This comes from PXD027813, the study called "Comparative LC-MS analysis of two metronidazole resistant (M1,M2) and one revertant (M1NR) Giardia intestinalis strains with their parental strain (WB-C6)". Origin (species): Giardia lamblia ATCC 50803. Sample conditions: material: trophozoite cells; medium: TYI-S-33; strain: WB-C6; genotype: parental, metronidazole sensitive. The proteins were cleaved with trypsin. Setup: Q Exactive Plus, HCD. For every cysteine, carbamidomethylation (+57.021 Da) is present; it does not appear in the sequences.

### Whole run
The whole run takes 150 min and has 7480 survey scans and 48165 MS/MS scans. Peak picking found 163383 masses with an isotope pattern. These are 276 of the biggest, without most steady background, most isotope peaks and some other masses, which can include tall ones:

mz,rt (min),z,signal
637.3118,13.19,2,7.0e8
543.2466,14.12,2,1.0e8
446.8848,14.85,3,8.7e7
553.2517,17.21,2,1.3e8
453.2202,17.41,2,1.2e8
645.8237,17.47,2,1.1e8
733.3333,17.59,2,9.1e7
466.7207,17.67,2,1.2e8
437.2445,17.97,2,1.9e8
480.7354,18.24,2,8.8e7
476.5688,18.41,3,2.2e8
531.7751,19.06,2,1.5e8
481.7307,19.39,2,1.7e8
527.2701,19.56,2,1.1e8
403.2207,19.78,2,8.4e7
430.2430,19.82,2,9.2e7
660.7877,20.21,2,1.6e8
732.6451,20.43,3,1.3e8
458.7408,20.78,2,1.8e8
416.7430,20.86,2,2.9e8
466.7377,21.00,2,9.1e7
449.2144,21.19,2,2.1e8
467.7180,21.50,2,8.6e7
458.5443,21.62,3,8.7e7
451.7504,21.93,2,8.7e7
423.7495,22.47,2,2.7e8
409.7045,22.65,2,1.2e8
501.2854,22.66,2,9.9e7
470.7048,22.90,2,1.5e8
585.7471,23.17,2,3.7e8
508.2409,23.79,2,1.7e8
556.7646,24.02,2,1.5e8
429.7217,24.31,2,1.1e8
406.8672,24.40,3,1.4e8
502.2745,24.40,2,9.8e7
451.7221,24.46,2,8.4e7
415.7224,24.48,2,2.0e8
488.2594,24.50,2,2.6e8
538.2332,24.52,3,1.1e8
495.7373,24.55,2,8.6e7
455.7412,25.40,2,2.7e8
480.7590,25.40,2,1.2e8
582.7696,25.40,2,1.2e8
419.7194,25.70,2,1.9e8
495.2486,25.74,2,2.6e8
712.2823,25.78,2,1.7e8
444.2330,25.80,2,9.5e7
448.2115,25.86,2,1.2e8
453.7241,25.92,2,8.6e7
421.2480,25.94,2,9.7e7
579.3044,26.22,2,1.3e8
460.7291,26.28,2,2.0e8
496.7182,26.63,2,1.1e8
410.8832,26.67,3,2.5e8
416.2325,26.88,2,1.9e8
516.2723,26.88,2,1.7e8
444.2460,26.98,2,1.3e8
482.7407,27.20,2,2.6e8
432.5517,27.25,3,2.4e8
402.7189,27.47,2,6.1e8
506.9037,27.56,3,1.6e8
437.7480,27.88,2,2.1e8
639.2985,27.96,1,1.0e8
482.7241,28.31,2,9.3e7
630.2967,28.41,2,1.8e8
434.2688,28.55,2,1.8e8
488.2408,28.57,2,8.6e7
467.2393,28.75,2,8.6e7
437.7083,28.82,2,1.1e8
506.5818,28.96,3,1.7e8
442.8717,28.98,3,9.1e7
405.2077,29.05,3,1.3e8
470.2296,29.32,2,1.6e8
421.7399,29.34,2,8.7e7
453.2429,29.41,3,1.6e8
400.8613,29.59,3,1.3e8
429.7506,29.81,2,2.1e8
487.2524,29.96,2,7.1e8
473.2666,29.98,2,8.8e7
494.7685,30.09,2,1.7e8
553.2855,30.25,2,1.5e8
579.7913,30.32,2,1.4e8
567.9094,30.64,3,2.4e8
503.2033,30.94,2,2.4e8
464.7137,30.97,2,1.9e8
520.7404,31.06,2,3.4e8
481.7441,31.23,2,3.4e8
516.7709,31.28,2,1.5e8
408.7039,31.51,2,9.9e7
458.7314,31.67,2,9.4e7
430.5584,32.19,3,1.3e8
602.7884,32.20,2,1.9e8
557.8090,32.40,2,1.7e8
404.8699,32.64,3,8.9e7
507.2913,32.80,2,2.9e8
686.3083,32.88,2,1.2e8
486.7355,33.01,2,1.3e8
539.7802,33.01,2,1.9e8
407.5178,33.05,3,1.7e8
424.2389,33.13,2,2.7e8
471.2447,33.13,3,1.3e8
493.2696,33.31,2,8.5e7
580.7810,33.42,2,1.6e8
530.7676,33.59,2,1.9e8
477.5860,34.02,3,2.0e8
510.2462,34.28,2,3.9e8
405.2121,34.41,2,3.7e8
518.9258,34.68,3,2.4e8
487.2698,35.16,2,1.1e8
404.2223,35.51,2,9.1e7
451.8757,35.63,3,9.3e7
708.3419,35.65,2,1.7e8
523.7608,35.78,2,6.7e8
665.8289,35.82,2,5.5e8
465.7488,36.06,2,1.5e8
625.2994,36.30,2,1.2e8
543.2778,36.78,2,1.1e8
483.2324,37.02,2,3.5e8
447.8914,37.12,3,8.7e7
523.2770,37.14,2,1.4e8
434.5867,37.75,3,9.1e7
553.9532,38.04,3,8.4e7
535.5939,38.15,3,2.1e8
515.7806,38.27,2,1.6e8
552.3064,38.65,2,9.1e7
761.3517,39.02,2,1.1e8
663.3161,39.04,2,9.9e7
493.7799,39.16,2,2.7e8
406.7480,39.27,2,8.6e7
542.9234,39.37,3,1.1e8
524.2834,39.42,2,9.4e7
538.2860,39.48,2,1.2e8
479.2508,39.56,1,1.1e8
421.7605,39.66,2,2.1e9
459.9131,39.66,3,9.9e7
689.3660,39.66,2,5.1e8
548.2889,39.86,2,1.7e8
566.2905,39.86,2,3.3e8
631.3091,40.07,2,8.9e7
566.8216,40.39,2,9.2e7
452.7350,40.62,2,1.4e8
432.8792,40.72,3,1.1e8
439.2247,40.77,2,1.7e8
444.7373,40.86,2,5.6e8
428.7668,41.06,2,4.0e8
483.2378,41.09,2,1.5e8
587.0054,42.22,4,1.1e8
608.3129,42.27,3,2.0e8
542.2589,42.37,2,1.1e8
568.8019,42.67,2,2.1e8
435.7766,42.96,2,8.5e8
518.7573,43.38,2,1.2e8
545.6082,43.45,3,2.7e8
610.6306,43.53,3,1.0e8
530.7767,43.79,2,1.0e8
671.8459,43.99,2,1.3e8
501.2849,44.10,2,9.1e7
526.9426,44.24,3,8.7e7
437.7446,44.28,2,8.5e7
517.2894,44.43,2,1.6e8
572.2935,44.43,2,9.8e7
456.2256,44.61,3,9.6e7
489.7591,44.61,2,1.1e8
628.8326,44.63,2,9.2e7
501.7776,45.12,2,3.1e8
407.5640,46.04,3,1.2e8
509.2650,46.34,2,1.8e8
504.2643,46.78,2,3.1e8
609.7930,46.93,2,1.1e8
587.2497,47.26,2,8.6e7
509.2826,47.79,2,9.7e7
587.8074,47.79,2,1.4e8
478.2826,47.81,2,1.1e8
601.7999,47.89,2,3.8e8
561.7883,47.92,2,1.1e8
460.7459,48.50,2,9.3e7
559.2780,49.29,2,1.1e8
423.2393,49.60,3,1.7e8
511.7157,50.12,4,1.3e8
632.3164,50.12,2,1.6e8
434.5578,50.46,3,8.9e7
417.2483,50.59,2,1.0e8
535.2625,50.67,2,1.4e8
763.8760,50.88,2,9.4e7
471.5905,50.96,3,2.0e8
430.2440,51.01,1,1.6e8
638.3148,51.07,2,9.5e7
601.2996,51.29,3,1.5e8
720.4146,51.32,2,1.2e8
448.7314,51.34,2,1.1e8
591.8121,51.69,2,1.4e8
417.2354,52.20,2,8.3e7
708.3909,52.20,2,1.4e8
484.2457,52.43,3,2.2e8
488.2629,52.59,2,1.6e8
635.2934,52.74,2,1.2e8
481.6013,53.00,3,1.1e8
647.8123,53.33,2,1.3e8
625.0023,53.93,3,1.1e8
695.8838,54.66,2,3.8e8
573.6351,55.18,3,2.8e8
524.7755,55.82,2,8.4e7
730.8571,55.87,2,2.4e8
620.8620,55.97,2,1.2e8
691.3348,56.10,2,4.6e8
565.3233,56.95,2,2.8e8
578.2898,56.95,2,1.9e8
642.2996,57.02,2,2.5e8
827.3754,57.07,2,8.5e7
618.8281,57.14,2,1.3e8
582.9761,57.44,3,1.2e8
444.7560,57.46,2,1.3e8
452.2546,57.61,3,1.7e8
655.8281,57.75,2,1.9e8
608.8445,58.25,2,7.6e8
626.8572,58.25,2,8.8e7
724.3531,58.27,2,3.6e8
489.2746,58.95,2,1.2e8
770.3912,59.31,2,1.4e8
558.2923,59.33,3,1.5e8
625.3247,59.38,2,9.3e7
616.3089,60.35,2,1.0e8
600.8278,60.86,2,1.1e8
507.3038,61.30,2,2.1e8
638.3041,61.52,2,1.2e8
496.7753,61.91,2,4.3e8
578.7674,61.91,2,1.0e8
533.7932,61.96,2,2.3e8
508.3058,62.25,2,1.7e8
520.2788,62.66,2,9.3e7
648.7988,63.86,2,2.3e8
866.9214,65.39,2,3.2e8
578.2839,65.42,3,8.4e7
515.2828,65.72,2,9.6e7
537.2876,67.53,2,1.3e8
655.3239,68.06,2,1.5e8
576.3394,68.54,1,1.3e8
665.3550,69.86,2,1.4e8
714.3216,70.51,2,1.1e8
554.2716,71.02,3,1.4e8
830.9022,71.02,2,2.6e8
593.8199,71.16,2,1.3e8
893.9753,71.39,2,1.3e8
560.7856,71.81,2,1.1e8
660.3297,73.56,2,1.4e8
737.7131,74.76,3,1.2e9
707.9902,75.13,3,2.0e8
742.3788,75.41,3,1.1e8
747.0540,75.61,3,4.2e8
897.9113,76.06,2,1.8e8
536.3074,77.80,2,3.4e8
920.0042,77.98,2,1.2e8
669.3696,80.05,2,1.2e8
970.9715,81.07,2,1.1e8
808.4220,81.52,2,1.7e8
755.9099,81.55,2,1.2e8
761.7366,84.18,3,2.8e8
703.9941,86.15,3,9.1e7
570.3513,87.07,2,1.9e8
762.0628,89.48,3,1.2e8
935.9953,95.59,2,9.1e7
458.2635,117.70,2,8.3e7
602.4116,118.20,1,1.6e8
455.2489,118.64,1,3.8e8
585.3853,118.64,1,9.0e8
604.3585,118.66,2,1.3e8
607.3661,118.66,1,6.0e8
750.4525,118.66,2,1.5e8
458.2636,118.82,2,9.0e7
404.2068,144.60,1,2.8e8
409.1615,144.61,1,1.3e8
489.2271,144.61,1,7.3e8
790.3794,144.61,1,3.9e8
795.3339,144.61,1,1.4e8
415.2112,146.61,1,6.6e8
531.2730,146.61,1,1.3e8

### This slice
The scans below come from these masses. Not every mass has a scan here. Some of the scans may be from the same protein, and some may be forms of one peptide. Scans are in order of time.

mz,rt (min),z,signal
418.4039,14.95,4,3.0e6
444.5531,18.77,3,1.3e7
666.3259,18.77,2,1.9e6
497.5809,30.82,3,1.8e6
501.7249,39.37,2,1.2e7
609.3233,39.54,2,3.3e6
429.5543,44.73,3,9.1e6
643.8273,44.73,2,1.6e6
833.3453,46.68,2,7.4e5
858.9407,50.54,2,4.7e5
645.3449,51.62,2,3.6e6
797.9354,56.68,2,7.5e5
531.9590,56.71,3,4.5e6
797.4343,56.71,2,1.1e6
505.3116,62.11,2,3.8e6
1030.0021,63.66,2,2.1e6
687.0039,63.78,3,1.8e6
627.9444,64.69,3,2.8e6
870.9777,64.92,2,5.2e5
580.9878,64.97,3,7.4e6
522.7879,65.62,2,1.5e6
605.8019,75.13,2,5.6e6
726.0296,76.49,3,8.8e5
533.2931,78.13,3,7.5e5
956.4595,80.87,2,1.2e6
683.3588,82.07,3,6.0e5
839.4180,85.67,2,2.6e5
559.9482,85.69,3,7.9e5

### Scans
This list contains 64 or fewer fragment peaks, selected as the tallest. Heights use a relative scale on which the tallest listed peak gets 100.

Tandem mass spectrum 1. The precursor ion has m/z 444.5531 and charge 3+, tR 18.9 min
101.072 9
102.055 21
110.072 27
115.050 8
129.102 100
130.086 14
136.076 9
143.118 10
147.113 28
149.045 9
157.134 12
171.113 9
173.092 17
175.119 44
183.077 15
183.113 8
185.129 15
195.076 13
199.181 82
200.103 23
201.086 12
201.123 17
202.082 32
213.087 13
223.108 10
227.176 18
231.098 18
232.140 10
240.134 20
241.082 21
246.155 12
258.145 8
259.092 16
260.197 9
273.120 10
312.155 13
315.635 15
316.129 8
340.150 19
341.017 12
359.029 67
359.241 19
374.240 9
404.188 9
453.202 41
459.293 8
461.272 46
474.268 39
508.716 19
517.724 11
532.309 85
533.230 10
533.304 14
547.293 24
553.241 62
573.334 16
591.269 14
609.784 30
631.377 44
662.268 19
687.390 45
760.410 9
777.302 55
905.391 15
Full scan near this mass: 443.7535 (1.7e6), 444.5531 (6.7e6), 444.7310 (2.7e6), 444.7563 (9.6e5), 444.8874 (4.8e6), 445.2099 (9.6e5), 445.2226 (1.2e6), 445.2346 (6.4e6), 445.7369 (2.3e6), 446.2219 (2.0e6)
Peak identities: 102.055 [imm E]; 175.119 [y1]; 199.181 [a2]; 227.176 [b2]; 273.120 [y2-NH3]; 404.188 [y3]; 453.202 [y7++]; 508.716 [y8-H2O++]; 517.724 [y8++]; 533.230 [y4]; 553.241 [y9++]; 609.784 [y10++]; 662.268 [y5]; 777.302 [y6]; 905.391 [y7]
Proposed sequence: LLAEKDEENDR
ID confidence: 99%
Competing matches: none
Source protein: Uncharacterized protein (GL50803_006464, A8B467)
Another precursor seems to contribute: EEVASNLK (2+, m/z 445.23): 147.113 [y1]; 259.092 [b2]; 260.197 [y2]; 374.240 [y3]; 461.272 [y4]; 532.309 [y5]; 631.377 [y6]

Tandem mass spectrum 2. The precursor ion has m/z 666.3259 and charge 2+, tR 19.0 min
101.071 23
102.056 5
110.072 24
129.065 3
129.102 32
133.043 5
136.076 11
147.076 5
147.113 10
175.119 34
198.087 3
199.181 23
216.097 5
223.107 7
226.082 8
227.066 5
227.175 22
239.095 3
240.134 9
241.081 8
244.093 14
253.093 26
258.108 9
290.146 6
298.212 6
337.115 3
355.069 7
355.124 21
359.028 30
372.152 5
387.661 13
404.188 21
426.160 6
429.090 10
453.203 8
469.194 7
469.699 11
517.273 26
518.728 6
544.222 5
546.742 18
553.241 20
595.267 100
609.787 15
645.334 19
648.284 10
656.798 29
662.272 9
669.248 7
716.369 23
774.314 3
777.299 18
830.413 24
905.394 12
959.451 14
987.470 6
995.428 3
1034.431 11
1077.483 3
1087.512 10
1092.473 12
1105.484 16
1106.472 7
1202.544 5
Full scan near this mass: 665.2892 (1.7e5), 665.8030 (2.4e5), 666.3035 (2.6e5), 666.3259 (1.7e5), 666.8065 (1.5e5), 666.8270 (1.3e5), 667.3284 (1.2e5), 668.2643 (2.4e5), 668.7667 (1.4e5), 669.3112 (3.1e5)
The same neutral mass as scan 1, in a different charge state and at about the same time. The peaks in common include that scan's y1, y3, y5, y6, y7, y7++, y9++ and y10++.
Peak identities: 102.056 [imm E]; 175.119 [y1]; 199.181 [a2]; 227.175 [b2]; 290.146 [y2]; 298.212 [b3]; 404.188 [y3]; 453.203 [y7++]; 553.241 [y9++]; 609.787 [y10++]; 662.272 [y5]; 777.299 [y6]; 905.394 [y7]; 1034.431 [y8]; 1105.484 [y9]
Proposed sequence: LLAEKDEENDR
ID confidence: 99%
Competing matches: none
Source protein: Uncharacterized protein (GL50803_006464, A8B467)

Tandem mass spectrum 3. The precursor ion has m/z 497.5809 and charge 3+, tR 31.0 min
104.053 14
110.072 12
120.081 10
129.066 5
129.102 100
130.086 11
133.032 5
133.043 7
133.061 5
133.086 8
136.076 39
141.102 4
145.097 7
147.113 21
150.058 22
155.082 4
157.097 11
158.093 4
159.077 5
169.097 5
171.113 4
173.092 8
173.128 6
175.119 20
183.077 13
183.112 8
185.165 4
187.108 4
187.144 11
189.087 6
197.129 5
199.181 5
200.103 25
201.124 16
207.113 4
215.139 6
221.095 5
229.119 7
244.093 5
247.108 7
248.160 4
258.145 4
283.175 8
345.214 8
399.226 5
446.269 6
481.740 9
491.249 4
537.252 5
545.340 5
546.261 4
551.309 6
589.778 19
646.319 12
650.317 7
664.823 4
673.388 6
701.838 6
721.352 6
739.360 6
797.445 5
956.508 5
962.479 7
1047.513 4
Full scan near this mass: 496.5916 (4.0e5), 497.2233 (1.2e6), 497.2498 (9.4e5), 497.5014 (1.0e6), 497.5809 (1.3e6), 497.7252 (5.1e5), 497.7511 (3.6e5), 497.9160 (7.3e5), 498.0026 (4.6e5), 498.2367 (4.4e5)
Peak identities: 133.043 [imm C(cam)]; 158.093 [y1-NH3]; 175.119 [y1]; 183.077 [b2-NH3]; 200.103 [b2]; 481.740 [y7++]; 537.252 [y8-H2O++]; 545.340 [y4]; 546.261 [y8++]; 589.778 [y9++]; 646.319 [y10++]; 701.838 [y11-NH3++]; 962.479 [y7]
Proposed sequence: AQISECEQELKR
ID confidence: 99%
Competing matches: none
Source protein: Uncharacterized protein (GL50803_006464, A8B467)

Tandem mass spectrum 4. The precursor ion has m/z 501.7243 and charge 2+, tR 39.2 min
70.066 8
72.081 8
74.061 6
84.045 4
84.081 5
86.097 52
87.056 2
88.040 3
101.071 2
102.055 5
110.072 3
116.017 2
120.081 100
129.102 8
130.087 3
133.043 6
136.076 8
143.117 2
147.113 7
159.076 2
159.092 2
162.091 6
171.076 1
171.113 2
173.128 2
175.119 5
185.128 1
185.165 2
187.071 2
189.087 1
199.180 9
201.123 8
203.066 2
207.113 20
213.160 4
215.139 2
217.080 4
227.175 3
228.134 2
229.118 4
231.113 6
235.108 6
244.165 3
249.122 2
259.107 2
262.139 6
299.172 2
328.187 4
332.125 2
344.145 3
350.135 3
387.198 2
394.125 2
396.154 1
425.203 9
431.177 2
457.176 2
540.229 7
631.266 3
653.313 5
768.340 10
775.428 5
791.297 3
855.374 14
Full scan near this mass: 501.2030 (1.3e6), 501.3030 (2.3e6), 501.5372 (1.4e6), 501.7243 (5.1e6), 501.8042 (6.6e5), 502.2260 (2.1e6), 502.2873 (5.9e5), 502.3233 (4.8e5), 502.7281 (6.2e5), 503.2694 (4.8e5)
Peak identities: 84.081 [imm K-NH3]; 86.097 [imm L/I]; 88.040 [imm D]; 120.081 [imm F]; 129.102 [y1-H2O]; 130.087 [y1-NH3]; 136.076 [imm Y]; 147.113 [y1]; 201.123 [internal-DI-CO]; 203.066 [internal-SD]; 207.113 [a2]; 229.118 [internal-DI]; 235.108 [b2]; 262.139 [y2]; 332.125 [b3-H2O]; 344.145 [internal-DID]; 350.135 [b3]; 394.125 [internal-DYD]; 425.203 [y3]; 431.177 [internal-SDID]; 540.229 [y4]; 653.313 [y5]; 768.340 [y6]; 855.374 [y7]
Proposed sequence: FSDIDYDK
ID confidence: 99%
Competing matches: none
Source protein: Uncharacterized protein (GL50803_006464, A8B467)

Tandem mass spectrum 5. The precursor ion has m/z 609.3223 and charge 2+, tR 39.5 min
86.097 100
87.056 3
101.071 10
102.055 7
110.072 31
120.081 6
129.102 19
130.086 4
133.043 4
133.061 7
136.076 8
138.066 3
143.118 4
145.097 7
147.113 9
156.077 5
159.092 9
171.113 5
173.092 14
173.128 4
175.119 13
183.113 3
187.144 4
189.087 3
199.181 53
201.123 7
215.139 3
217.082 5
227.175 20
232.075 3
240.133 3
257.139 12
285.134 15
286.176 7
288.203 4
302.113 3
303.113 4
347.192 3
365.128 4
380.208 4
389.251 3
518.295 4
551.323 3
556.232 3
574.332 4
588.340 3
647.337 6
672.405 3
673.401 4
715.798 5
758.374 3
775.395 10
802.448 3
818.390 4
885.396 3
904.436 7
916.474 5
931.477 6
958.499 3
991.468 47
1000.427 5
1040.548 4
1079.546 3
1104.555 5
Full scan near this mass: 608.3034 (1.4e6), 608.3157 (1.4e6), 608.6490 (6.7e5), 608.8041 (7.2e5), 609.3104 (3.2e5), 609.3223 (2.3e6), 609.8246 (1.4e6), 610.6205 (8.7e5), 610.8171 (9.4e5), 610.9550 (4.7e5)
Peak identities: 86.097 [imm L/I]; 101.071 [imm Q]; 102.055 [imm E]; 173.128 [internal-LS-CO]; 175.119 [y1]; 183.113 [internal-LS-H2O]; 187.144 [internal-TI-CO]; 189.087 [internal-SE-CO]; 199.181 [a2]; 201.123 [internal-LS]; 215.139 [internal-TI]; 217.082 [internal-SE]; 227.175 [b2]; 288.203 [y2]; 389.251 [y3]; 518.295 [y4]; 647.337 [y5]; 758.374 [y6-NH3]; 775.395 [y6]; 904.436 [y7]; 991.468 [y8]; 1104.555 [y9]
Proposed sequence: ILSEQEETIR
ID confidence: 99%
Competing matches: none
Source protein: Uncharacterized protein (GL50803_006464, A8B467)

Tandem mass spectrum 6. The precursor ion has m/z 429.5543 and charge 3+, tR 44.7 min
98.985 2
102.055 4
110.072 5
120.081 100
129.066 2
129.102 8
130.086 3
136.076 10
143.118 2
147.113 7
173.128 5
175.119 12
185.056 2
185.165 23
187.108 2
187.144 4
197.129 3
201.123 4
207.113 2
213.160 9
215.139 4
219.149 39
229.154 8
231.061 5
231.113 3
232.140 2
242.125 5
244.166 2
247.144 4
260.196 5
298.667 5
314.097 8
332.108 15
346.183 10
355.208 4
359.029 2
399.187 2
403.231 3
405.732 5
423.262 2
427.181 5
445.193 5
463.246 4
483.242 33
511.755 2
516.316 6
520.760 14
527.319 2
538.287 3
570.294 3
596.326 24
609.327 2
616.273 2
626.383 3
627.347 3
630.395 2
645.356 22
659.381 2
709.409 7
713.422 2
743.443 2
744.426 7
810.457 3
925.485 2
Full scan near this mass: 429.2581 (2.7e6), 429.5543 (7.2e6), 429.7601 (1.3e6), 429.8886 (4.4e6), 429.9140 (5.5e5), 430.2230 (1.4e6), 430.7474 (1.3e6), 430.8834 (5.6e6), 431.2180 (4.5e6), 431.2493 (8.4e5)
Peak identities: 110.072 [imm H]; 120.081 [imm F]; 175.119 [y1]; 187.144 [internal-TL-CO]; 197.129 [internal-TL-H2O]; 215.139 [internal-TL]; 219.149 [a2]; 231.061 [internal-DD]; 232.140 [y2]; 242.125 [y4++]; 247.144 [b2]; 298.667 [y5++]; 314.097 [internal-DDT-H2O]; 332.108 [internal-DDT]; 346.183 [y3]; 355.208 [y6++]; 405.732 [y7++]; 445.193 [internal-DDTL]; 463.246 [y8++]; 483.242 [y4]; 511.755 [y9-H2O++]; 520.760 [y9++]; 570.294 [y10++]; 596.326 [y5]; 709.409 [y6]; 810.457 [y7]; 925.485 [y8]
Proposed sequence: FVDDTLIHNGR
ID confidence: 99%
Competing matches: none
Source protein: 40S ribosomal protein S30 (GL50803_0060147, A0A644F843)

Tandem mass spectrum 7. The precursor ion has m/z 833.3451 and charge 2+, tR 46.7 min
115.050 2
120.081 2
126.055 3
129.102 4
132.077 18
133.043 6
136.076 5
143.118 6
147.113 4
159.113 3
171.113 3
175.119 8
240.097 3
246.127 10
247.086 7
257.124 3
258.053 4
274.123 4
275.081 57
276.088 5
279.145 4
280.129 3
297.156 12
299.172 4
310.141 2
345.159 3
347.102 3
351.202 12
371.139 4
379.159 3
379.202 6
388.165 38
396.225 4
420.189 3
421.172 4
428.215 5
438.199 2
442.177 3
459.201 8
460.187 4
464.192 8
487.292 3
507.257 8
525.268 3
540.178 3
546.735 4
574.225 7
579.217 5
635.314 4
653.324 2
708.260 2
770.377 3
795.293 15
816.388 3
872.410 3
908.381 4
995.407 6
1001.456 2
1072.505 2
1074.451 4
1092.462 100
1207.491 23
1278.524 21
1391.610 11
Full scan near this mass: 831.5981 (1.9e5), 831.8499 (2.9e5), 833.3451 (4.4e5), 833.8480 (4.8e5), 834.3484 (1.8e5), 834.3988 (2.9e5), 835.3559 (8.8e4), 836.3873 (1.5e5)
Peak identities: 133.043 [imm C(cam)]; 175.119 [y1]; 246.127 [internal-CL-CO]; 247.086 [a2]; 258.053 [b2-NH3]; 274.123 [internal-CL]; 275.081 [b2]; 345.159 [internal-CLA]; 371.139 [b3-NH3]; 388.165 [b3]; 442.177 [b4-NH3]; 459.201 [b4]; 460.187 [internal-CLAD]; 464.192 [y3]; 546.735 [y9++]; 574.225 [b5]; 579.217 [y4]; 708.260 [y5]; 795.293 [y6]; 908.381 [y7]; 995.407 [y8]; 1074.451 [y9-H2O]; 1092.462 [y9]; 1207.491 [y10]; 1278.524 [y11]; 1391.610 [y12]
Proposed sequence: NCLADPSISEDCER
ID confidence: 99%
Competing matches: none
Source protein: Hydroxymethylglutaryl-CoA synthase (GL50803_0013962, A8BYF2)

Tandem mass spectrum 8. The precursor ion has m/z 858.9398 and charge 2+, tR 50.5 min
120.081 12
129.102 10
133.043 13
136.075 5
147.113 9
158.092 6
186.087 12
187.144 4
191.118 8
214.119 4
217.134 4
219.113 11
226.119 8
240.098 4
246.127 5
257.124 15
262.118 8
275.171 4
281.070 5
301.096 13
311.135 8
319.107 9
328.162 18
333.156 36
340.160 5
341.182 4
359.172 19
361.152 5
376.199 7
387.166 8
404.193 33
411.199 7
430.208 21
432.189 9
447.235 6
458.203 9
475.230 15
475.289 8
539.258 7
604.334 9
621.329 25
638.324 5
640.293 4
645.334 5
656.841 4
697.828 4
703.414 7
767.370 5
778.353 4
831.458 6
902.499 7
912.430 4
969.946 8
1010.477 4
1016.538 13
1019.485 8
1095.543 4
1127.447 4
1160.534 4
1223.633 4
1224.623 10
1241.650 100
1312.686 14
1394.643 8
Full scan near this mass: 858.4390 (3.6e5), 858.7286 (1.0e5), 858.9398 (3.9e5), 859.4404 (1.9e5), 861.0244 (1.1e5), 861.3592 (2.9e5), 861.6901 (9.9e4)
Peak identities: 120.081 [imm F]; 129.102 [y1-H2O]; 147.113 [y1]; 158.092 [internal-NA-CO]; 186.087 [internal-NA]; 191.118 [a2]; 219.113 [b2]; 226.119 [internal-PQ]; 257.124 [internal-NAA]; 262.118 [internal-FN]; 275.171 [y2]; 333.156 [b3]; 340.160 [internal-PQN]; 376.199 [a4]; 387.166 [b4-NH3]; 404.193 [b4]; 411.199 [internal-APQN]; 447.235 [a5]; 458.203 [b5-NH3]; 475.230 [b5]; 475.289 [y4]; 539.258 [internal-PQNAQ]; 604.334 [y5]; 621.329 [y11++]; 638.324 [internal-PQNAQV]; 656.841 [y12++]; 831.458 [y7]; 902.499 [y8]; 1016.538 [y9]; 1223.633 [y11-H2O]; 1224.623 [y11-NH3]; 1241.650 [y11]; 1312.686 [y12]
Proposed sequence: AFNAAPQNAQVESLQK via the M+1 peak
ID confidence: 99%
Competing matches: none
Source protein: Uncharacterized protein (GL50803_006464, A8B467)

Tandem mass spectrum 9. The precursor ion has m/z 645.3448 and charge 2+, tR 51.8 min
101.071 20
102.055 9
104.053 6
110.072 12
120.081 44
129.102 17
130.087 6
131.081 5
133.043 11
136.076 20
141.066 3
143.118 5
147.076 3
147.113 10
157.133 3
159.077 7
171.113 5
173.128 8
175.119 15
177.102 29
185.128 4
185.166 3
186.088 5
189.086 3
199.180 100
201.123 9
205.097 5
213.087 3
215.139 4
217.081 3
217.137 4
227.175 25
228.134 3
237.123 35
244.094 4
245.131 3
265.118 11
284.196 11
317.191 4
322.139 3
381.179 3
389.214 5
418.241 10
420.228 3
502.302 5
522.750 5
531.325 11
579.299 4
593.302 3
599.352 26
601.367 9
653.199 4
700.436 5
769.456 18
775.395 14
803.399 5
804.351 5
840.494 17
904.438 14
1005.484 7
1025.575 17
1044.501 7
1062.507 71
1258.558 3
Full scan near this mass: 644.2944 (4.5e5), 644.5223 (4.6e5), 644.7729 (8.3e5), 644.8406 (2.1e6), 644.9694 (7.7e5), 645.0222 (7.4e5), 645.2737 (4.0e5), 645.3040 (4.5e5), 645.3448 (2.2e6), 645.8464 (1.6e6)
Peak identities: 101.071 [imm Q]; 102.055 [imm E]; 136.076 [imm Y]; 175.119 [y1]; 237.123 [a2]; 265.118 [b2]; 322.139 [b3]; 502.302 [y4]; 599.352 [y5]; 769.456 [y7]; 840.494 [y8]; 1025.575 [y10]
Proposed sequence: TYGQAGIPVVER
ID confidence: 95%
Competing matches: none
Source protein: Uncharacterized protein (GL50803_006464, A8B467)
Another precursor seems to contribute: LIGTEEDLTAAR (2+, m/z 644.84): 227.175 [b2]; 284.196 [b3]; 317.191 [y3]; 418.241 [y4]; 531.325 [y5]; 775.395 [y7]; 904.438 [y8]; 1005.484 [y9]; 1062.507 [y10]

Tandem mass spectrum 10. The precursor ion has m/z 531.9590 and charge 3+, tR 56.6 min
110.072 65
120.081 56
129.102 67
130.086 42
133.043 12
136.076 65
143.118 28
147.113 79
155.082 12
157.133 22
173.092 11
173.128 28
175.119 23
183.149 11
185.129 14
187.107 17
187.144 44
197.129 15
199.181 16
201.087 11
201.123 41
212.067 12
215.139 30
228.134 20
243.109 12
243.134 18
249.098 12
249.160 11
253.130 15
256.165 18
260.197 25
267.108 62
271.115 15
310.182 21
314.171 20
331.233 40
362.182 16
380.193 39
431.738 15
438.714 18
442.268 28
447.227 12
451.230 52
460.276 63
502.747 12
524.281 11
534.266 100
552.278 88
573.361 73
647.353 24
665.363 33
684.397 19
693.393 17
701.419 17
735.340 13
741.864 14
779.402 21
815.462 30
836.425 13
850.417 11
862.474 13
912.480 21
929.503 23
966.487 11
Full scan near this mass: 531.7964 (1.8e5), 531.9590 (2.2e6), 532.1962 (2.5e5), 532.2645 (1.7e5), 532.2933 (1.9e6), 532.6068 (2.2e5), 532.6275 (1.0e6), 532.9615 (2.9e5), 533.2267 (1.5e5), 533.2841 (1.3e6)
Peak identities: 110.072 [imm H]; 129.102 [y1-H2O]; 130.086 [y1-NH3]; 147.113 [y1]; 155.082 [internal-AT-H2O]; 157.133 [internal-IA-CO]; 173.092 [internal-AT]; 185.129 [internal-IA]; 187.144 [internal-TL-CO]; 197.129 [internal-TL-H2O]; 201.087 [internal-EA]; 215.139 [internal-TL]; 228.134 [internal-LN]; 243.109 [internal-NQ]; 243.134 [internal-EI]; 249.098 [b2-H2O]; 260.197 [y2]; 267.108 [b2]; 314.171 [internal-EIA]; 331.233 [y3]; 362.182 [b3-H2O]; 380.193 [b3]; 438.714 [b8-NH3++]; 442.268 [y4-H2O]; 447.227 [b8++]; 451.230 [b4]; 460.276 [y4]; 502.747 [b9-NH3++]; 524.281 [a5]; 534.266 [b5-H2O]; 552.278 [b5]; 573.361 [y5]; 647.353 [b6-H2O]; 665.363 [b6]; 684.397 [y6-NH3]; 701.419 [y6]; 779.402 [b7]; 815.462 [y7]; 912.480 [y8-NH3]; 929.503 [y8]
Proposed sequence: HEIATLNNQIEALK
ID confidence: 99%
Competing matches: none
Source protein: Uncharacterized protein (GL50803_006464, A8B467)

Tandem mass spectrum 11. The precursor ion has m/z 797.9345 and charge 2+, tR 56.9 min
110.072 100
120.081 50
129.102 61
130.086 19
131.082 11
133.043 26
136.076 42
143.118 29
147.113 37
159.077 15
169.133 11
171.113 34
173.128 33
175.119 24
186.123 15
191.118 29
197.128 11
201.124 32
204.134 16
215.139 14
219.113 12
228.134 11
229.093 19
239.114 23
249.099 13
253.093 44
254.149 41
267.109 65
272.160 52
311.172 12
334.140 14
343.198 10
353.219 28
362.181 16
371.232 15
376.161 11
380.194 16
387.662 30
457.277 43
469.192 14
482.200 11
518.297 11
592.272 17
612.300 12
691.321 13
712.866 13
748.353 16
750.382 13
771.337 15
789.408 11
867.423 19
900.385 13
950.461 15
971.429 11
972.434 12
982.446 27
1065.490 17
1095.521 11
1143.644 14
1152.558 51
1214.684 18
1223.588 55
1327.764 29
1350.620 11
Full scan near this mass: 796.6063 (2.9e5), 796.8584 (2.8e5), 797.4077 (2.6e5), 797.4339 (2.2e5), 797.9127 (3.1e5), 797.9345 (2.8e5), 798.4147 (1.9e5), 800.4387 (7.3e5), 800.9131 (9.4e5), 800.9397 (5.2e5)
Peak identities: 110.072 [imm H]; 129.102 [y1-H2O]; 130.086 [y1-NH3]; 147.113 [y1]; 239.114 [a2]; 249.099 [b2-H2O]; 267.109 [b2]; 362.181 [b3-H2O]; 380.194 [b3]; 1143.644 [y10]; 1214.684 [y11]; 1327.764 [y12]
Proposed sequence: HEIATLNNQIEALK via the M+1 peak
ID confidence: 75%
Competing matches: none of these (confidence 25%)
Source protein: Uncharacterized protein (GL50803_006464, A8B467), if the peptide is right

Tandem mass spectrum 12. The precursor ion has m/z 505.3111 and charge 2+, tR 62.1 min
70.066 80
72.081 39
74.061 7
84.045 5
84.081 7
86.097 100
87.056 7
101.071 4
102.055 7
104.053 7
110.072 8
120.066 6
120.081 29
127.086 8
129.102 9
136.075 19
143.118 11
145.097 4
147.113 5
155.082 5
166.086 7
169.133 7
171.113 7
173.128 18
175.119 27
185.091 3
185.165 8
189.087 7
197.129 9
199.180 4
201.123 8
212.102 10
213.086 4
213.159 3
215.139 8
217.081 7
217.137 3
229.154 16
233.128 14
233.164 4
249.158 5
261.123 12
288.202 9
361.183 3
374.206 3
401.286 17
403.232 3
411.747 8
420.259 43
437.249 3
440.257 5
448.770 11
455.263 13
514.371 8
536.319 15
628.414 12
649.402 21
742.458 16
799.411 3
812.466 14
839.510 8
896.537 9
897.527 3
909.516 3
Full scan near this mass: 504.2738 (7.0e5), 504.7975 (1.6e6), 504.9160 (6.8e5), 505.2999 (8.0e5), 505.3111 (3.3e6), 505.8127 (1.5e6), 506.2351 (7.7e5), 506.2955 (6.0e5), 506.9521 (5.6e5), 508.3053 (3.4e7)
Peak identities: 70.066 [imm P]; 86.097 [imm L/I]; 87.056 [imm N]; 127.086 [internal-GP-CO]; 143.118 [a2]; 155.082 [internal-GP]; 171.113 [b2]; 175.119 [y1]; 212.102 [internal-PN]; 288.202 [y2]; 401.286 [y3]; 411.747 [y7-NH3++]; 420.259 [y7++]; 440.257 [y8-NH3++]; 448.770 [y8++]; 455.263 [internal-NNLL]; 514.371 [y4]; 628.414 [y5]; 742.458 [y6]; 839.510 [y7]; 896.537 [y8]
Proposed sequence: LGPNNLLIR
ID confidence: 99%
Competing matches: none
Source protein: 40S ribosomal protein S30 (GL50803_0060147, A0A644F843)

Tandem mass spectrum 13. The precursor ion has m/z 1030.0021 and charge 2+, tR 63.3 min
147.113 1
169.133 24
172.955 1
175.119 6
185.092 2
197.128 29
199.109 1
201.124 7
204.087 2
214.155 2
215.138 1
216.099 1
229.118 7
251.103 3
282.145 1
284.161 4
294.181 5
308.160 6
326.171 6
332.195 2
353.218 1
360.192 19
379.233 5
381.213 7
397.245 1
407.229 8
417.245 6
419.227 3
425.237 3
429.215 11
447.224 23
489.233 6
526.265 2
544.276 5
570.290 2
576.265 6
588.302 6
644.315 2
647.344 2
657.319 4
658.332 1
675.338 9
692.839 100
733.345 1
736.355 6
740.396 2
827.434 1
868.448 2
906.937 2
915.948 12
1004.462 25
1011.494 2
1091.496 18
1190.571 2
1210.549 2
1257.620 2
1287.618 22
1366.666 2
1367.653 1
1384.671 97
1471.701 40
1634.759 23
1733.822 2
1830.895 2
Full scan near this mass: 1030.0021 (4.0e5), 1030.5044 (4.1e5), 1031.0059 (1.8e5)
Peak identities: 169.133 [internal-VP-CO]; 175.119 [y1]; 185.092 [internal-SP]; 197.128 [internal-VP]; 201.124 [a2]; 229.118 [b2]; 251.103 [internal-YS]; 282.145 [internal-SPP]; 284.161 [internal-PVS]; 294.181 [internal-PPV]; 308.160 [b3-H2O]; 326.171 [b3]; 360.192 [internal-PVY]; 381.213 [internal-SPPV]; 397.245 [a4]; 407.229 [b4-H2O]; 417.245 [y3]; 425.237 [b4]; 447.224 [internal-PVYS]; 544.276 [internal-PVYSP]; 570.290 [b5-H2O]; 588.302 [b5]; 644.315 [y13++]; 647.344 [a6]; 657.319 [b6-H2O]; 675.338 [b6]; 692.839 [y14++]; 733.345 [y7]; 736.355 [y15++]; 906.937 [y18-H2O++]; 915.948 [y18++]; 1004.462 [y10]; 1091.496 [y11]; 1190.571 [y12]; 1287.618 [y13]; 1366.666 [y14-H2O]; 1367.653 [y14-NH3]; 1384.671 [y14]; 1471.701 [y15]; 1634.759 [y16]; 1733.822 [y17]; 1830.895 [y18]
Proposed sequence: EVPVYSPPVSPSSGGSDLER
ID confidence: 99%
Competing matches: none
Source protein: Uncharacterized protein (GL50803_006464, A8B467)

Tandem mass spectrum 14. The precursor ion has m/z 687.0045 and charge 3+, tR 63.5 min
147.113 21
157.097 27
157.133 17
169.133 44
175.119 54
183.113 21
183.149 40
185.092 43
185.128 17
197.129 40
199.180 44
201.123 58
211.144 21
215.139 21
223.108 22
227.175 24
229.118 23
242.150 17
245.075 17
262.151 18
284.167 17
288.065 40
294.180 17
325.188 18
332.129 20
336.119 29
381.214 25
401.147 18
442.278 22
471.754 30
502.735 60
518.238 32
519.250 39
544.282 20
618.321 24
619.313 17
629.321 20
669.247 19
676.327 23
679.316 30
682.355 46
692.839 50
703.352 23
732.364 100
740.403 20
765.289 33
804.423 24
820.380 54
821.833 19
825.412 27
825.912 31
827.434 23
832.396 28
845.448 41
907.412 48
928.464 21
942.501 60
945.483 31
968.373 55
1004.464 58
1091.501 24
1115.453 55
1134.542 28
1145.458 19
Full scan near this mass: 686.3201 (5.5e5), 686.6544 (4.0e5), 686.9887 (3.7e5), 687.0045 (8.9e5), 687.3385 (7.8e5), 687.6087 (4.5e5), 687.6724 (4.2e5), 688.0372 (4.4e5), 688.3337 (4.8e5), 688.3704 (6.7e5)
The same neutral mass as scan 13, in a different charge state and at about the same time. Recurring here: that scan's b2, y1, y10, y11 and y14++.
Peak identities: 175.119 [y1]; 201.123 [a2]; 229.118 [b2]; 294.180 [internal-PPV]; 381.214 [internal-SPPV]; 502.735 [y10++]; 676.327 [y6]; 692.839 [y14++]; 820.380 [y8]; 907.412 [y9]; 1004.464 [y10]; 1091.501 [y11]
Proposed sequence: EVPVYSPPVSPSSGGSDLER
ID confidence: 90%
Competing matches: none
Source protein: Uncharacterized protein (GL50803_006464, A8B467)

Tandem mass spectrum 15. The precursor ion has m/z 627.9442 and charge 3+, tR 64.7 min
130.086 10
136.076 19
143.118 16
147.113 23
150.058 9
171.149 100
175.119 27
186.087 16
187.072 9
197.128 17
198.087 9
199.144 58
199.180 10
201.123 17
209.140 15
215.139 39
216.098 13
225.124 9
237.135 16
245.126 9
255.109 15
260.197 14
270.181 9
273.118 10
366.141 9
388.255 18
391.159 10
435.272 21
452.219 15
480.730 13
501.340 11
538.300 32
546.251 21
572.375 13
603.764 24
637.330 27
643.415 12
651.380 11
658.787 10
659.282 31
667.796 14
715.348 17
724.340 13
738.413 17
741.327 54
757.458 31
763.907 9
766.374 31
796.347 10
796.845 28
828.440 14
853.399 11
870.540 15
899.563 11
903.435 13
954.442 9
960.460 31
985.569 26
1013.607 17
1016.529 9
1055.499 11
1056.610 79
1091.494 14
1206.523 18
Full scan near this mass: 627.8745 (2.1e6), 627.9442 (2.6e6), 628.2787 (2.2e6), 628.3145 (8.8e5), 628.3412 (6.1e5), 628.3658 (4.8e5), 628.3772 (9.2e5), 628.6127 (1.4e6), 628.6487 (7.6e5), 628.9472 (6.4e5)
Peak identities: 175.119 [y1]; 186.087 [b3]; 245.126 [a4]; 255.109 [b4-H2O]; 273.118 [b4]; 391.159 [internal-FQD]; 435.272 [y3]; 452.219 [y7++]; 480.730 [y8++]; 546.251 [y9++]; 603.764 [y10++]; 637.330 [y5]; 658.787 [y11-H2O++]; 659.282 [b7-NH3]; 667.796 [y11++]; 741.327 [y12++]; 766.374 [y6]; 796.347 [y13-H2O++]; 796.845 [y13-NH3++]; 903.435 [y7]; 960.460 [y8]; 1091.494 [y9]; 1206.523 [y10]
Proposed sequence: AGGSQFQDMGHESDLFR
ID confidence: 99%
Competing matches: none
Source protein: Uncharacterized protein (GL50803_006464, A8B467)
Another precursor seems to contribute: VVADLNAAILQK (2+, m/z 627.87): 147.113 [y1]; 199.144 [b2]; 270.181 [b3]; 388.255 [y3]; 501.340 [y4]; 572.375 [y5]; 643.415 [y6]; 757.458 [y7]; 870.540 [y8]; 985.569 [y9]; 1056.610 [y10]

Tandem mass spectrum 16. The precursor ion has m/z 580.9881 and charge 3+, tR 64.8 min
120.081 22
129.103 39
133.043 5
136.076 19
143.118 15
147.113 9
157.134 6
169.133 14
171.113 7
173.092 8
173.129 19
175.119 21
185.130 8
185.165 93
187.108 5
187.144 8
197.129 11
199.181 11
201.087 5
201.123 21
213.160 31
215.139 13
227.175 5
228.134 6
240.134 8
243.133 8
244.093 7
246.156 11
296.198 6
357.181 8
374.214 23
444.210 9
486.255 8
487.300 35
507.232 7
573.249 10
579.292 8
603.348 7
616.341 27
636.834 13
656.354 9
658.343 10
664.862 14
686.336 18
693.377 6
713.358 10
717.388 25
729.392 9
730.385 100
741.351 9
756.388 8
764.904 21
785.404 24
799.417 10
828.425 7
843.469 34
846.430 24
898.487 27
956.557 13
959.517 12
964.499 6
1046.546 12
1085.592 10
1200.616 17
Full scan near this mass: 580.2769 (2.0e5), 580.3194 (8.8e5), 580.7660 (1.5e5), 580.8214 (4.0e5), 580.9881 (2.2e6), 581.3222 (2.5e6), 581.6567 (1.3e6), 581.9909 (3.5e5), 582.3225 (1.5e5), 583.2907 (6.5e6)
Peak identities: 157.134 [internal-IA-CO]; 173.092 [internal-AE-CO]; 175.119 [y1]; 185.130 [internal-IA]; 185.165 [a2]; 199.181 [internal-II-CO]; 201.087 [internal-AE]; 213.160 [b2]; 215.139 [internal-EI-CO]; 227.175 [internal-II]; 228.134 [internal-IN]; 243.133 [internal-EI]; 244.093 [internal-NE]; 246.156 [y2]; 374.214 [y3]; 444.210 [internal-AEKD]; 486.255 [internal-KDEI]; 487.300 [y4]; 616.341 [y5]; 664.862 [y11++]; 713.358 [y6-NH3]; 730.385 [y6]; 756.388 [y13-NH3++]; 764.904 [y13++]; 785.404 [b7]; 843.469 [y7]; 898.487 [b8]; 956.557 [y8]; 1085.592 [y9]; 1200.616 [y10]
Proposed sequence: VIAEKDEIINELQAR
ID confidence: 65%
Competing matches: VIAEKDELINELQAR (confidence 35%)
I/L variants: identical fragment masses.
Source protein: Uncharacterized protein (GL50803_006464, A8B467)

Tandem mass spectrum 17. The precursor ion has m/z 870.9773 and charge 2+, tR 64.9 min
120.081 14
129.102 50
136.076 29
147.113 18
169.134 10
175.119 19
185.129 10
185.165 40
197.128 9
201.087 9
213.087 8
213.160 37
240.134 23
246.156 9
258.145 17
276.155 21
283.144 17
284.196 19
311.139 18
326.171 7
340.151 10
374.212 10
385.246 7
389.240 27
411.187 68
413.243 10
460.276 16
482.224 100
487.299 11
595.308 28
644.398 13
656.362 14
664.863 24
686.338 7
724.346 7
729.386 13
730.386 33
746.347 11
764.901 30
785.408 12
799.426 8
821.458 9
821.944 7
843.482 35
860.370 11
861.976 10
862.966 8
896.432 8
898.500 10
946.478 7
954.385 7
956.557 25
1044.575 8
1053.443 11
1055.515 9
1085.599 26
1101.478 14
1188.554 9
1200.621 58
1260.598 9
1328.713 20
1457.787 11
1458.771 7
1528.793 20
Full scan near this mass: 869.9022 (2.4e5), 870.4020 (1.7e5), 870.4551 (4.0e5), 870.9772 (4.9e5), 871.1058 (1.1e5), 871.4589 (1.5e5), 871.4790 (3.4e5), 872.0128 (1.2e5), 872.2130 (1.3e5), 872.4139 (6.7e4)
Peak identities: 175.119 [y1]; 185.129 [internal-IA]; 185.165 [a2]; 201.087 [internal-AE]; 213.160 [b2]; 240.134 [internal-EK-H2O]; 246.156 [y2]; 258.145 [internal-EK]; 284.196 [b3]; 374.212 [y3]; 385.246 [a4]; 413.243 [b4]; 487.299 [y4]; 656.362 [b6]; 664.863 [y11++]; 729.386 [y12++]; 730.386 [y6]; 764.901 [y13++]; 785.408 [b7]; 821.458 [y14++]; 843.482 [y7]; 861.976 [precursor-H2O++]; 898.500 [b8]; 956.557 [y8]; 1085.599 [y9]; 1200.621 [y10]; 1328.713 [y11]; 1457.787 [y12]; 1528.793 [y13]
Proposed sequence: VIAEKDEIINELQAR
ID confidence: 65%
Competing matches: VIAEKDELINELQAR (confidence 35%)
I/L variants: identical fragment masses.
Source protein: Uncharacterized protein (GL50803_006464, A8B467)

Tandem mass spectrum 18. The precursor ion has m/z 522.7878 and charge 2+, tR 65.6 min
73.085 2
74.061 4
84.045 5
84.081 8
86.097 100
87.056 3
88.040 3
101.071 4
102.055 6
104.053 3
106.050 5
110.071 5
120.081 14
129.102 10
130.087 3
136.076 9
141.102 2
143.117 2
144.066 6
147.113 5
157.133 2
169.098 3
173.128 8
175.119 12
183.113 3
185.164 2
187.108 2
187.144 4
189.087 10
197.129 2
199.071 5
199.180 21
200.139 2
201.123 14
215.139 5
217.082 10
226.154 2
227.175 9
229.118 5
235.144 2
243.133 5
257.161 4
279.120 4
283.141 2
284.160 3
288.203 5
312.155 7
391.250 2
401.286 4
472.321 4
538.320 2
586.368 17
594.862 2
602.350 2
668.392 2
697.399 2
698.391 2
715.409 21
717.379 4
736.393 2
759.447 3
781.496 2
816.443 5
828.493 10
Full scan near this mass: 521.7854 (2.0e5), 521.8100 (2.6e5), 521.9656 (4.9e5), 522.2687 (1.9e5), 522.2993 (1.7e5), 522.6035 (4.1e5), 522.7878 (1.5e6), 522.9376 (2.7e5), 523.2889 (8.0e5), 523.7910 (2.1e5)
Peak identities: 74.061 [imm T]; 84.045 [imm E-H2O]; 86.097 [imm L/I]; 87.056 [imm N]; 88.040 [a1]; 102.055 [imm E]; 175.119 [y1]; 187.144 [internal-TL-CO]; 189.087 [a2]; 197.129 [internal-TL-H2O]; 199.071 [b2-H2O]; 199.180 [internal-IL-CO]; 215.139 [internal-TL]; 217.082 [b2]; 227.175 [internal-IL]; 243.133 [internal-LE]; 288.203 [y2]; 312.155 [b3-H2O]; 401.286 [y3]; 472.321 [y4]; 586.368 [y5]; 697.399 [y6-H2O]; 715.409 [y6]; 828.493 [y7]
Proposed sequence: DTLENAILR
ID confidence: 99%
Competing matches: none
Source protein: Kinase, NEK (GL50803_0094927, A8B4D0)

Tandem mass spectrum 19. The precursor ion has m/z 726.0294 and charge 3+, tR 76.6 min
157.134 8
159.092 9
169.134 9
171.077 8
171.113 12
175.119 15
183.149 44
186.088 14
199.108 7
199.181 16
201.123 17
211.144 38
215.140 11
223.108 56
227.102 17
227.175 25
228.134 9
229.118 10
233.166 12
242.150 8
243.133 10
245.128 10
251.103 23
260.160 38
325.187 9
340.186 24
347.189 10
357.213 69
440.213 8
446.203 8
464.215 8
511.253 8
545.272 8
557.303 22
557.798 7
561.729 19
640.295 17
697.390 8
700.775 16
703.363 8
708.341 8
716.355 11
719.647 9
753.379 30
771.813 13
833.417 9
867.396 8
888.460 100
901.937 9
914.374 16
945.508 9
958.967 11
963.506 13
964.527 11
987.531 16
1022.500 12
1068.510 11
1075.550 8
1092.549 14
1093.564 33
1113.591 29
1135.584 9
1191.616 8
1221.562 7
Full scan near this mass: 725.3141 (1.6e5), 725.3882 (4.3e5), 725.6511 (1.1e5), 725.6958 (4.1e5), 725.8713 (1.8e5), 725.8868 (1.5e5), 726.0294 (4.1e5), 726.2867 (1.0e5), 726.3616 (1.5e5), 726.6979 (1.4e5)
Peak identities: -
Proposed sequence: not identified

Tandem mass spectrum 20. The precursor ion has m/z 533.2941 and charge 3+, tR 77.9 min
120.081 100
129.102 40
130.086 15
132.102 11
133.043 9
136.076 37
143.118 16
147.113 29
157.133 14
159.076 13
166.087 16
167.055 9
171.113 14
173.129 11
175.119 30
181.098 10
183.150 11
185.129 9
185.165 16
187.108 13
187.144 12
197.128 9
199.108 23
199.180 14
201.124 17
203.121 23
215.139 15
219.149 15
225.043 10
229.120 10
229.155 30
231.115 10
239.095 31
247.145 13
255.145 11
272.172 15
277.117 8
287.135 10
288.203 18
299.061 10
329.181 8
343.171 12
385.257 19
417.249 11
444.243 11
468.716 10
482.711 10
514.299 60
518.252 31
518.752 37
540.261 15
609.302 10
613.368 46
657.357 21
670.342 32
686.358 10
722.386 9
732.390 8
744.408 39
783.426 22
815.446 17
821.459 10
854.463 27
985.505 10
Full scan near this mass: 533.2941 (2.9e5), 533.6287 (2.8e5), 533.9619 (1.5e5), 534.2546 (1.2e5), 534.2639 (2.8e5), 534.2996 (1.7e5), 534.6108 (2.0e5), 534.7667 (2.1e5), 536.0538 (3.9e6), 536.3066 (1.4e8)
Peak identities: 166.087 [b3++]; 175.119 [y1]; 199.108 [b2-NH3]; 255.145 [y2-NH3]; 272.172 [y2]; 385.257 [y3]; 444.243 [b4]; 514.299 [y4]; 613.368 [y5]; 670.342 [b6]; 744.408 [y6]; 783.426 [b7]; 815.446 [y7]; 854.463 [b8]; 985.505 [b9]
Proposed sequence: KSDIPELAMVEIPR
ID confidence: 99%
Competing matches: none
Source protein: Uncharacterized protein (GL50803_006464, A8B467)

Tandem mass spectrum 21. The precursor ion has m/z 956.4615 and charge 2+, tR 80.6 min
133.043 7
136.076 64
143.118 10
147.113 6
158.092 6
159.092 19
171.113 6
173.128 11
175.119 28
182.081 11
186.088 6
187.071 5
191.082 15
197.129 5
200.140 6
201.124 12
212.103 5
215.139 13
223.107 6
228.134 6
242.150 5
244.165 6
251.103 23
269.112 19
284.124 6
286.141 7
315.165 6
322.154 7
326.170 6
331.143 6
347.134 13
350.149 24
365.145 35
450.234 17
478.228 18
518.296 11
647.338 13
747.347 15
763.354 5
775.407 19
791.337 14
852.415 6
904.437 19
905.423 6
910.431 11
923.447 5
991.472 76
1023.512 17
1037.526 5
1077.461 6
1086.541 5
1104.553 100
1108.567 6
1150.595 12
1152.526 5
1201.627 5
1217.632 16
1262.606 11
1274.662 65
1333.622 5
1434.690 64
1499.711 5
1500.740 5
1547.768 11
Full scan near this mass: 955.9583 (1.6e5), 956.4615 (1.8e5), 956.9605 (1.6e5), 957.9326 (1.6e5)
Against scan 5, the neutral mass is about 694.28 Da heavier. The peaks in common include scan 5's y1, y4, y5, y6, y7, y8 and y9.
Peak identities: 133.043 [imm C(cam)]; 136.076 [imm Y]; 143.118 [internal-GI-CO]; 158.092 [y1-NH3]; 171.113 [internal-GI]; 173.128 [internal-LS-CO]; 175.119 [y1]; 197.129 [internal-TI-H2O]; 200.140 [internal-NL-CO]; 201.124 [internal-LS]; 215.139 [internal-TI]; 223.107 [a2]; 228.134 [internal-NL]; 251.103 [b2]; 315.165 [internal-SNL]; 331.143 [internal-LCG]; 347.134 [b3-H2O]; 365.145 [b3]; 450.234 [a4]; 478.228 [b4]; 518.296 [y4]; 647.338 [y5]; 775.407 [y6]; 791.337 [b7-NH3]; 904.437 [y7]; 991.472 [y8]; 1086.541 [y9-H2O]; 1104.553 [y9]; 1217.632 [y10]; 1274.662 [y11]; 1434.690 [y12]; 1547.768 [y13]
Proposed sequence: YSNLCGILSEQEETIR
ID confidence: 99%
Competing matches: none
Source protein: Uncharacterized protein (GL50803_006464, A8B467)

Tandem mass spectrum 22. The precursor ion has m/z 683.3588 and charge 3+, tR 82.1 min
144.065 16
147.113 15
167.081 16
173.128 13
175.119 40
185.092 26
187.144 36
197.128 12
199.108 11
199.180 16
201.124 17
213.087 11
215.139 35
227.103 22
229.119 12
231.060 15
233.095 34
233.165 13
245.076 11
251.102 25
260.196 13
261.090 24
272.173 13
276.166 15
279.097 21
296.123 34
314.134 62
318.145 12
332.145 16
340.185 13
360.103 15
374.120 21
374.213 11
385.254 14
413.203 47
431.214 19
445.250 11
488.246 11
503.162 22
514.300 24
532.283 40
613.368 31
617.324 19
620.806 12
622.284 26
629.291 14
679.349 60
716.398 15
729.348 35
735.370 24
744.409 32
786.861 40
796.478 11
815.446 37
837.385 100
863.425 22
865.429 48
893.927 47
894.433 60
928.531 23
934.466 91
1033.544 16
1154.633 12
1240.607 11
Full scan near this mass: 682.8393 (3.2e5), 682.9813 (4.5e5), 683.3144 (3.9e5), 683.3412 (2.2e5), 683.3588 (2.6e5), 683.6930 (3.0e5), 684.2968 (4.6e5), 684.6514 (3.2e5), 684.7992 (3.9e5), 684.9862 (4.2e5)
Relative to scan 20, the neutral mass is about 450.19 Da heavier. Shared peaks include that scan's y1, y2, y3, y4, y5, y6 and y7.
Peak identities: 175.119 [y1]; 187.144 [a2]; 197.128 [b2-H2O]; 215.139 [b2]; 272.173 [y2]; 340.185 [internal-IPE]; 385.254 [y3]; 514.300 [y4]; 613.368 [y5]; 617.324 [b10++]; 744.409 [y6]; 796.478 [b7-H3PO4]; 815.446 [y7]; 928.531 [y8]; 1154.633 [y10]
Proposed sequence: TIRKS[+79.9663]DIPELAMVEIPR
ID confidence: 60%
Competing matches: T[+79.9663]IRKSDIPELAMVEIPR (confidence 30%)
Localization is not certain.
Source protein: Uncharacterized protein (GL50803_006464, A8B467)

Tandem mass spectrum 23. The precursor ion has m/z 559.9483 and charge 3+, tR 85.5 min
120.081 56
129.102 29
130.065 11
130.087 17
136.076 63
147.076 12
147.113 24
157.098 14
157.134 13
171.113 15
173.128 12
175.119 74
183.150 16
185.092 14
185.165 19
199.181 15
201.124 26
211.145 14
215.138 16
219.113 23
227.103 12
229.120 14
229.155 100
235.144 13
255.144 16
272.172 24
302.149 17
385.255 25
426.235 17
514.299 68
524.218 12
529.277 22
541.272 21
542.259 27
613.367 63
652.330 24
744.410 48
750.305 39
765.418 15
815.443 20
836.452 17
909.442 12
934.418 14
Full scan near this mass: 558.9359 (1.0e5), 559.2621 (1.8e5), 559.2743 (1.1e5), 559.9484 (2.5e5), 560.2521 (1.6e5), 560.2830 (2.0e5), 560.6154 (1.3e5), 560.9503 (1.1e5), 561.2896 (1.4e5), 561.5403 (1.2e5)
Relative to scan 20, this peptide measures about 79.96 Da heavier. Shared peaks include scan 20's y1, y2, y3, y4, y5, y6 and y7. Moved by the same mass: that scan's b4 to 524.218, b6 to 750.305, b8 to 934.418.
Peak identities: 175.119 [y1]; 183.150 [internal-IP-CO]; 201.124 [internal-DI-CO]; 211.145 [internal-IP]; 227.103 [internal-PE]; 229.120 [internal-DI]; 255.144 [y2-NH3]; 272.172 [y2]; 385.255 [y3]; 426.235 [b4-H3PO4]; 514.299 [y4]; 524.218 [b4]; 613.367 [y5]; 652.330 [b6-H3PO4]; 744.410 [y6]; 750.305 [b6]; 765.418 [b7-H3PO4]; 815.443 [y7]; 836.452 [b8-H3PO4]; 934.418 [b8]
Proposed sequence: KS[+79.9663]DIPELAMVEIPR
ID confidence: 95%
Competing matches: none
Source protein: Uncharacterized protein (GL50803_006464, A8B467)

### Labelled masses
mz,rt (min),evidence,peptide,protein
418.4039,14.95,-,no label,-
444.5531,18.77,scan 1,LLAEKDEENDR,Uncharacterized protein (A8B467)
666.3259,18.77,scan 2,LLAEKDEENDR,Uncharacterized protein (A8B467)
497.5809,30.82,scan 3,AQISECEQELKR,Uncharacterized protein (A8B467)
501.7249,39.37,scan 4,FSDIDYDK,Uncharacterized protein (A8B467)
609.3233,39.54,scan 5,ILSEQEETIR,Uncharacterized protein (A8B467)
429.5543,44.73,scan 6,FVDDTLIHNGR,40S ribosomal protein S30 (A0A644F843)
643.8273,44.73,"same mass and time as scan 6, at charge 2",FVDDTLIHNGR,40S ribosomal protein S30 (A0A644F843)
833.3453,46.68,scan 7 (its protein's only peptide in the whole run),NCLADPSISEDCER,Hydroxymethylglutaryl-CoA synthase (A8BYF2) (rests on one peptide)
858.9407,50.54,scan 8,AFNAAPQNAQVESLQK via the M+1 peak,Uncharacterized protein (A8B467)
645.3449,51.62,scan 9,TYGQAGIPVVER,Uncharacterized protein (A8B467)
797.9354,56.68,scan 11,HEIATLNNQIEALK via the M+1 peak (uncertain),"Uncharacterized protein (A8B467), if the peptide is right"
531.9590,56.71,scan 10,HEIATLNNQIEALK,Uncharacterized protein (A8B467)
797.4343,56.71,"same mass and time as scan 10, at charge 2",HEIATLNNQIEALK,Uncharacterized protein (A8B467)
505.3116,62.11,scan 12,LGPNNLLIR,40S ribosomal protein S30 (A0A644F843)
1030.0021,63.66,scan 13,EVPVYSPPVSPSSGGSDLER,Uncharacterized protein (A8B467)
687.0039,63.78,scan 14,EVPVYSPPVSPSSGGSDLER,Uncharacterized protein (A8B467)
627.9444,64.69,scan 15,AGGSQFQDMGHESDLFR,Uncharacterized protein (A8B467)
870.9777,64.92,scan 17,VIAEKDEIINELQAR (I or L uncertain),Uncharacterized protein (A8B467)
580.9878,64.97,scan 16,VIAEKDEIINELQAR (I or L uncertain),Uncharacterized protein (A8B467)
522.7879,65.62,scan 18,DTLENAILR,"Kinase, NEK (A8B4D0)"
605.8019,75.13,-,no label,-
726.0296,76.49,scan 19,no label,-
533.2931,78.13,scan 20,KSDIPELAMVEIPR,Uncharacterized protein (A8B467)
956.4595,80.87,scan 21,YSNLCGILSEQEETIR,Uncharacterized protein (A8B467)
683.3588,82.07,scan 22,TIRKS[+79.9663]DIPELAMVEIPR (site uncertain),Uncharacterized protein (A8B467)
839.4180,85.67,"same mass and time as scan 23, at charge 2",KS[+79.9663]DIPELAMVEIPR,Uncharacterized protein (A8B467)
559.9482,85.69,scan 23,KS[+79.9663]DIPELAMVEIPR,Uncharacterized protein (A8B467)

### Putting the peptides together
- Scans 1, 2, 3, 4, 5, 8, 9, 10, 13, 14, 15, 16, 17, 20, 21, 22 and 23: 13 peptides of Uncharacterized protein (GL50803_006464, A8B467). These scans cover residues 799-813, 830-841, 863-879, 975-986, 1013-1032, 1039-1052, 1071-1089, 1142-1157, 1194-1209 and 1233-1249 of its 1261 residues. Scan 11 may belong here too.
- Scans 6 and 12: 2 peptides of 40S ribosomal protein S30 (GL50803_0060147, A0A644F843). These scans cover residues 44-54 and 56-64 of its 69 residues.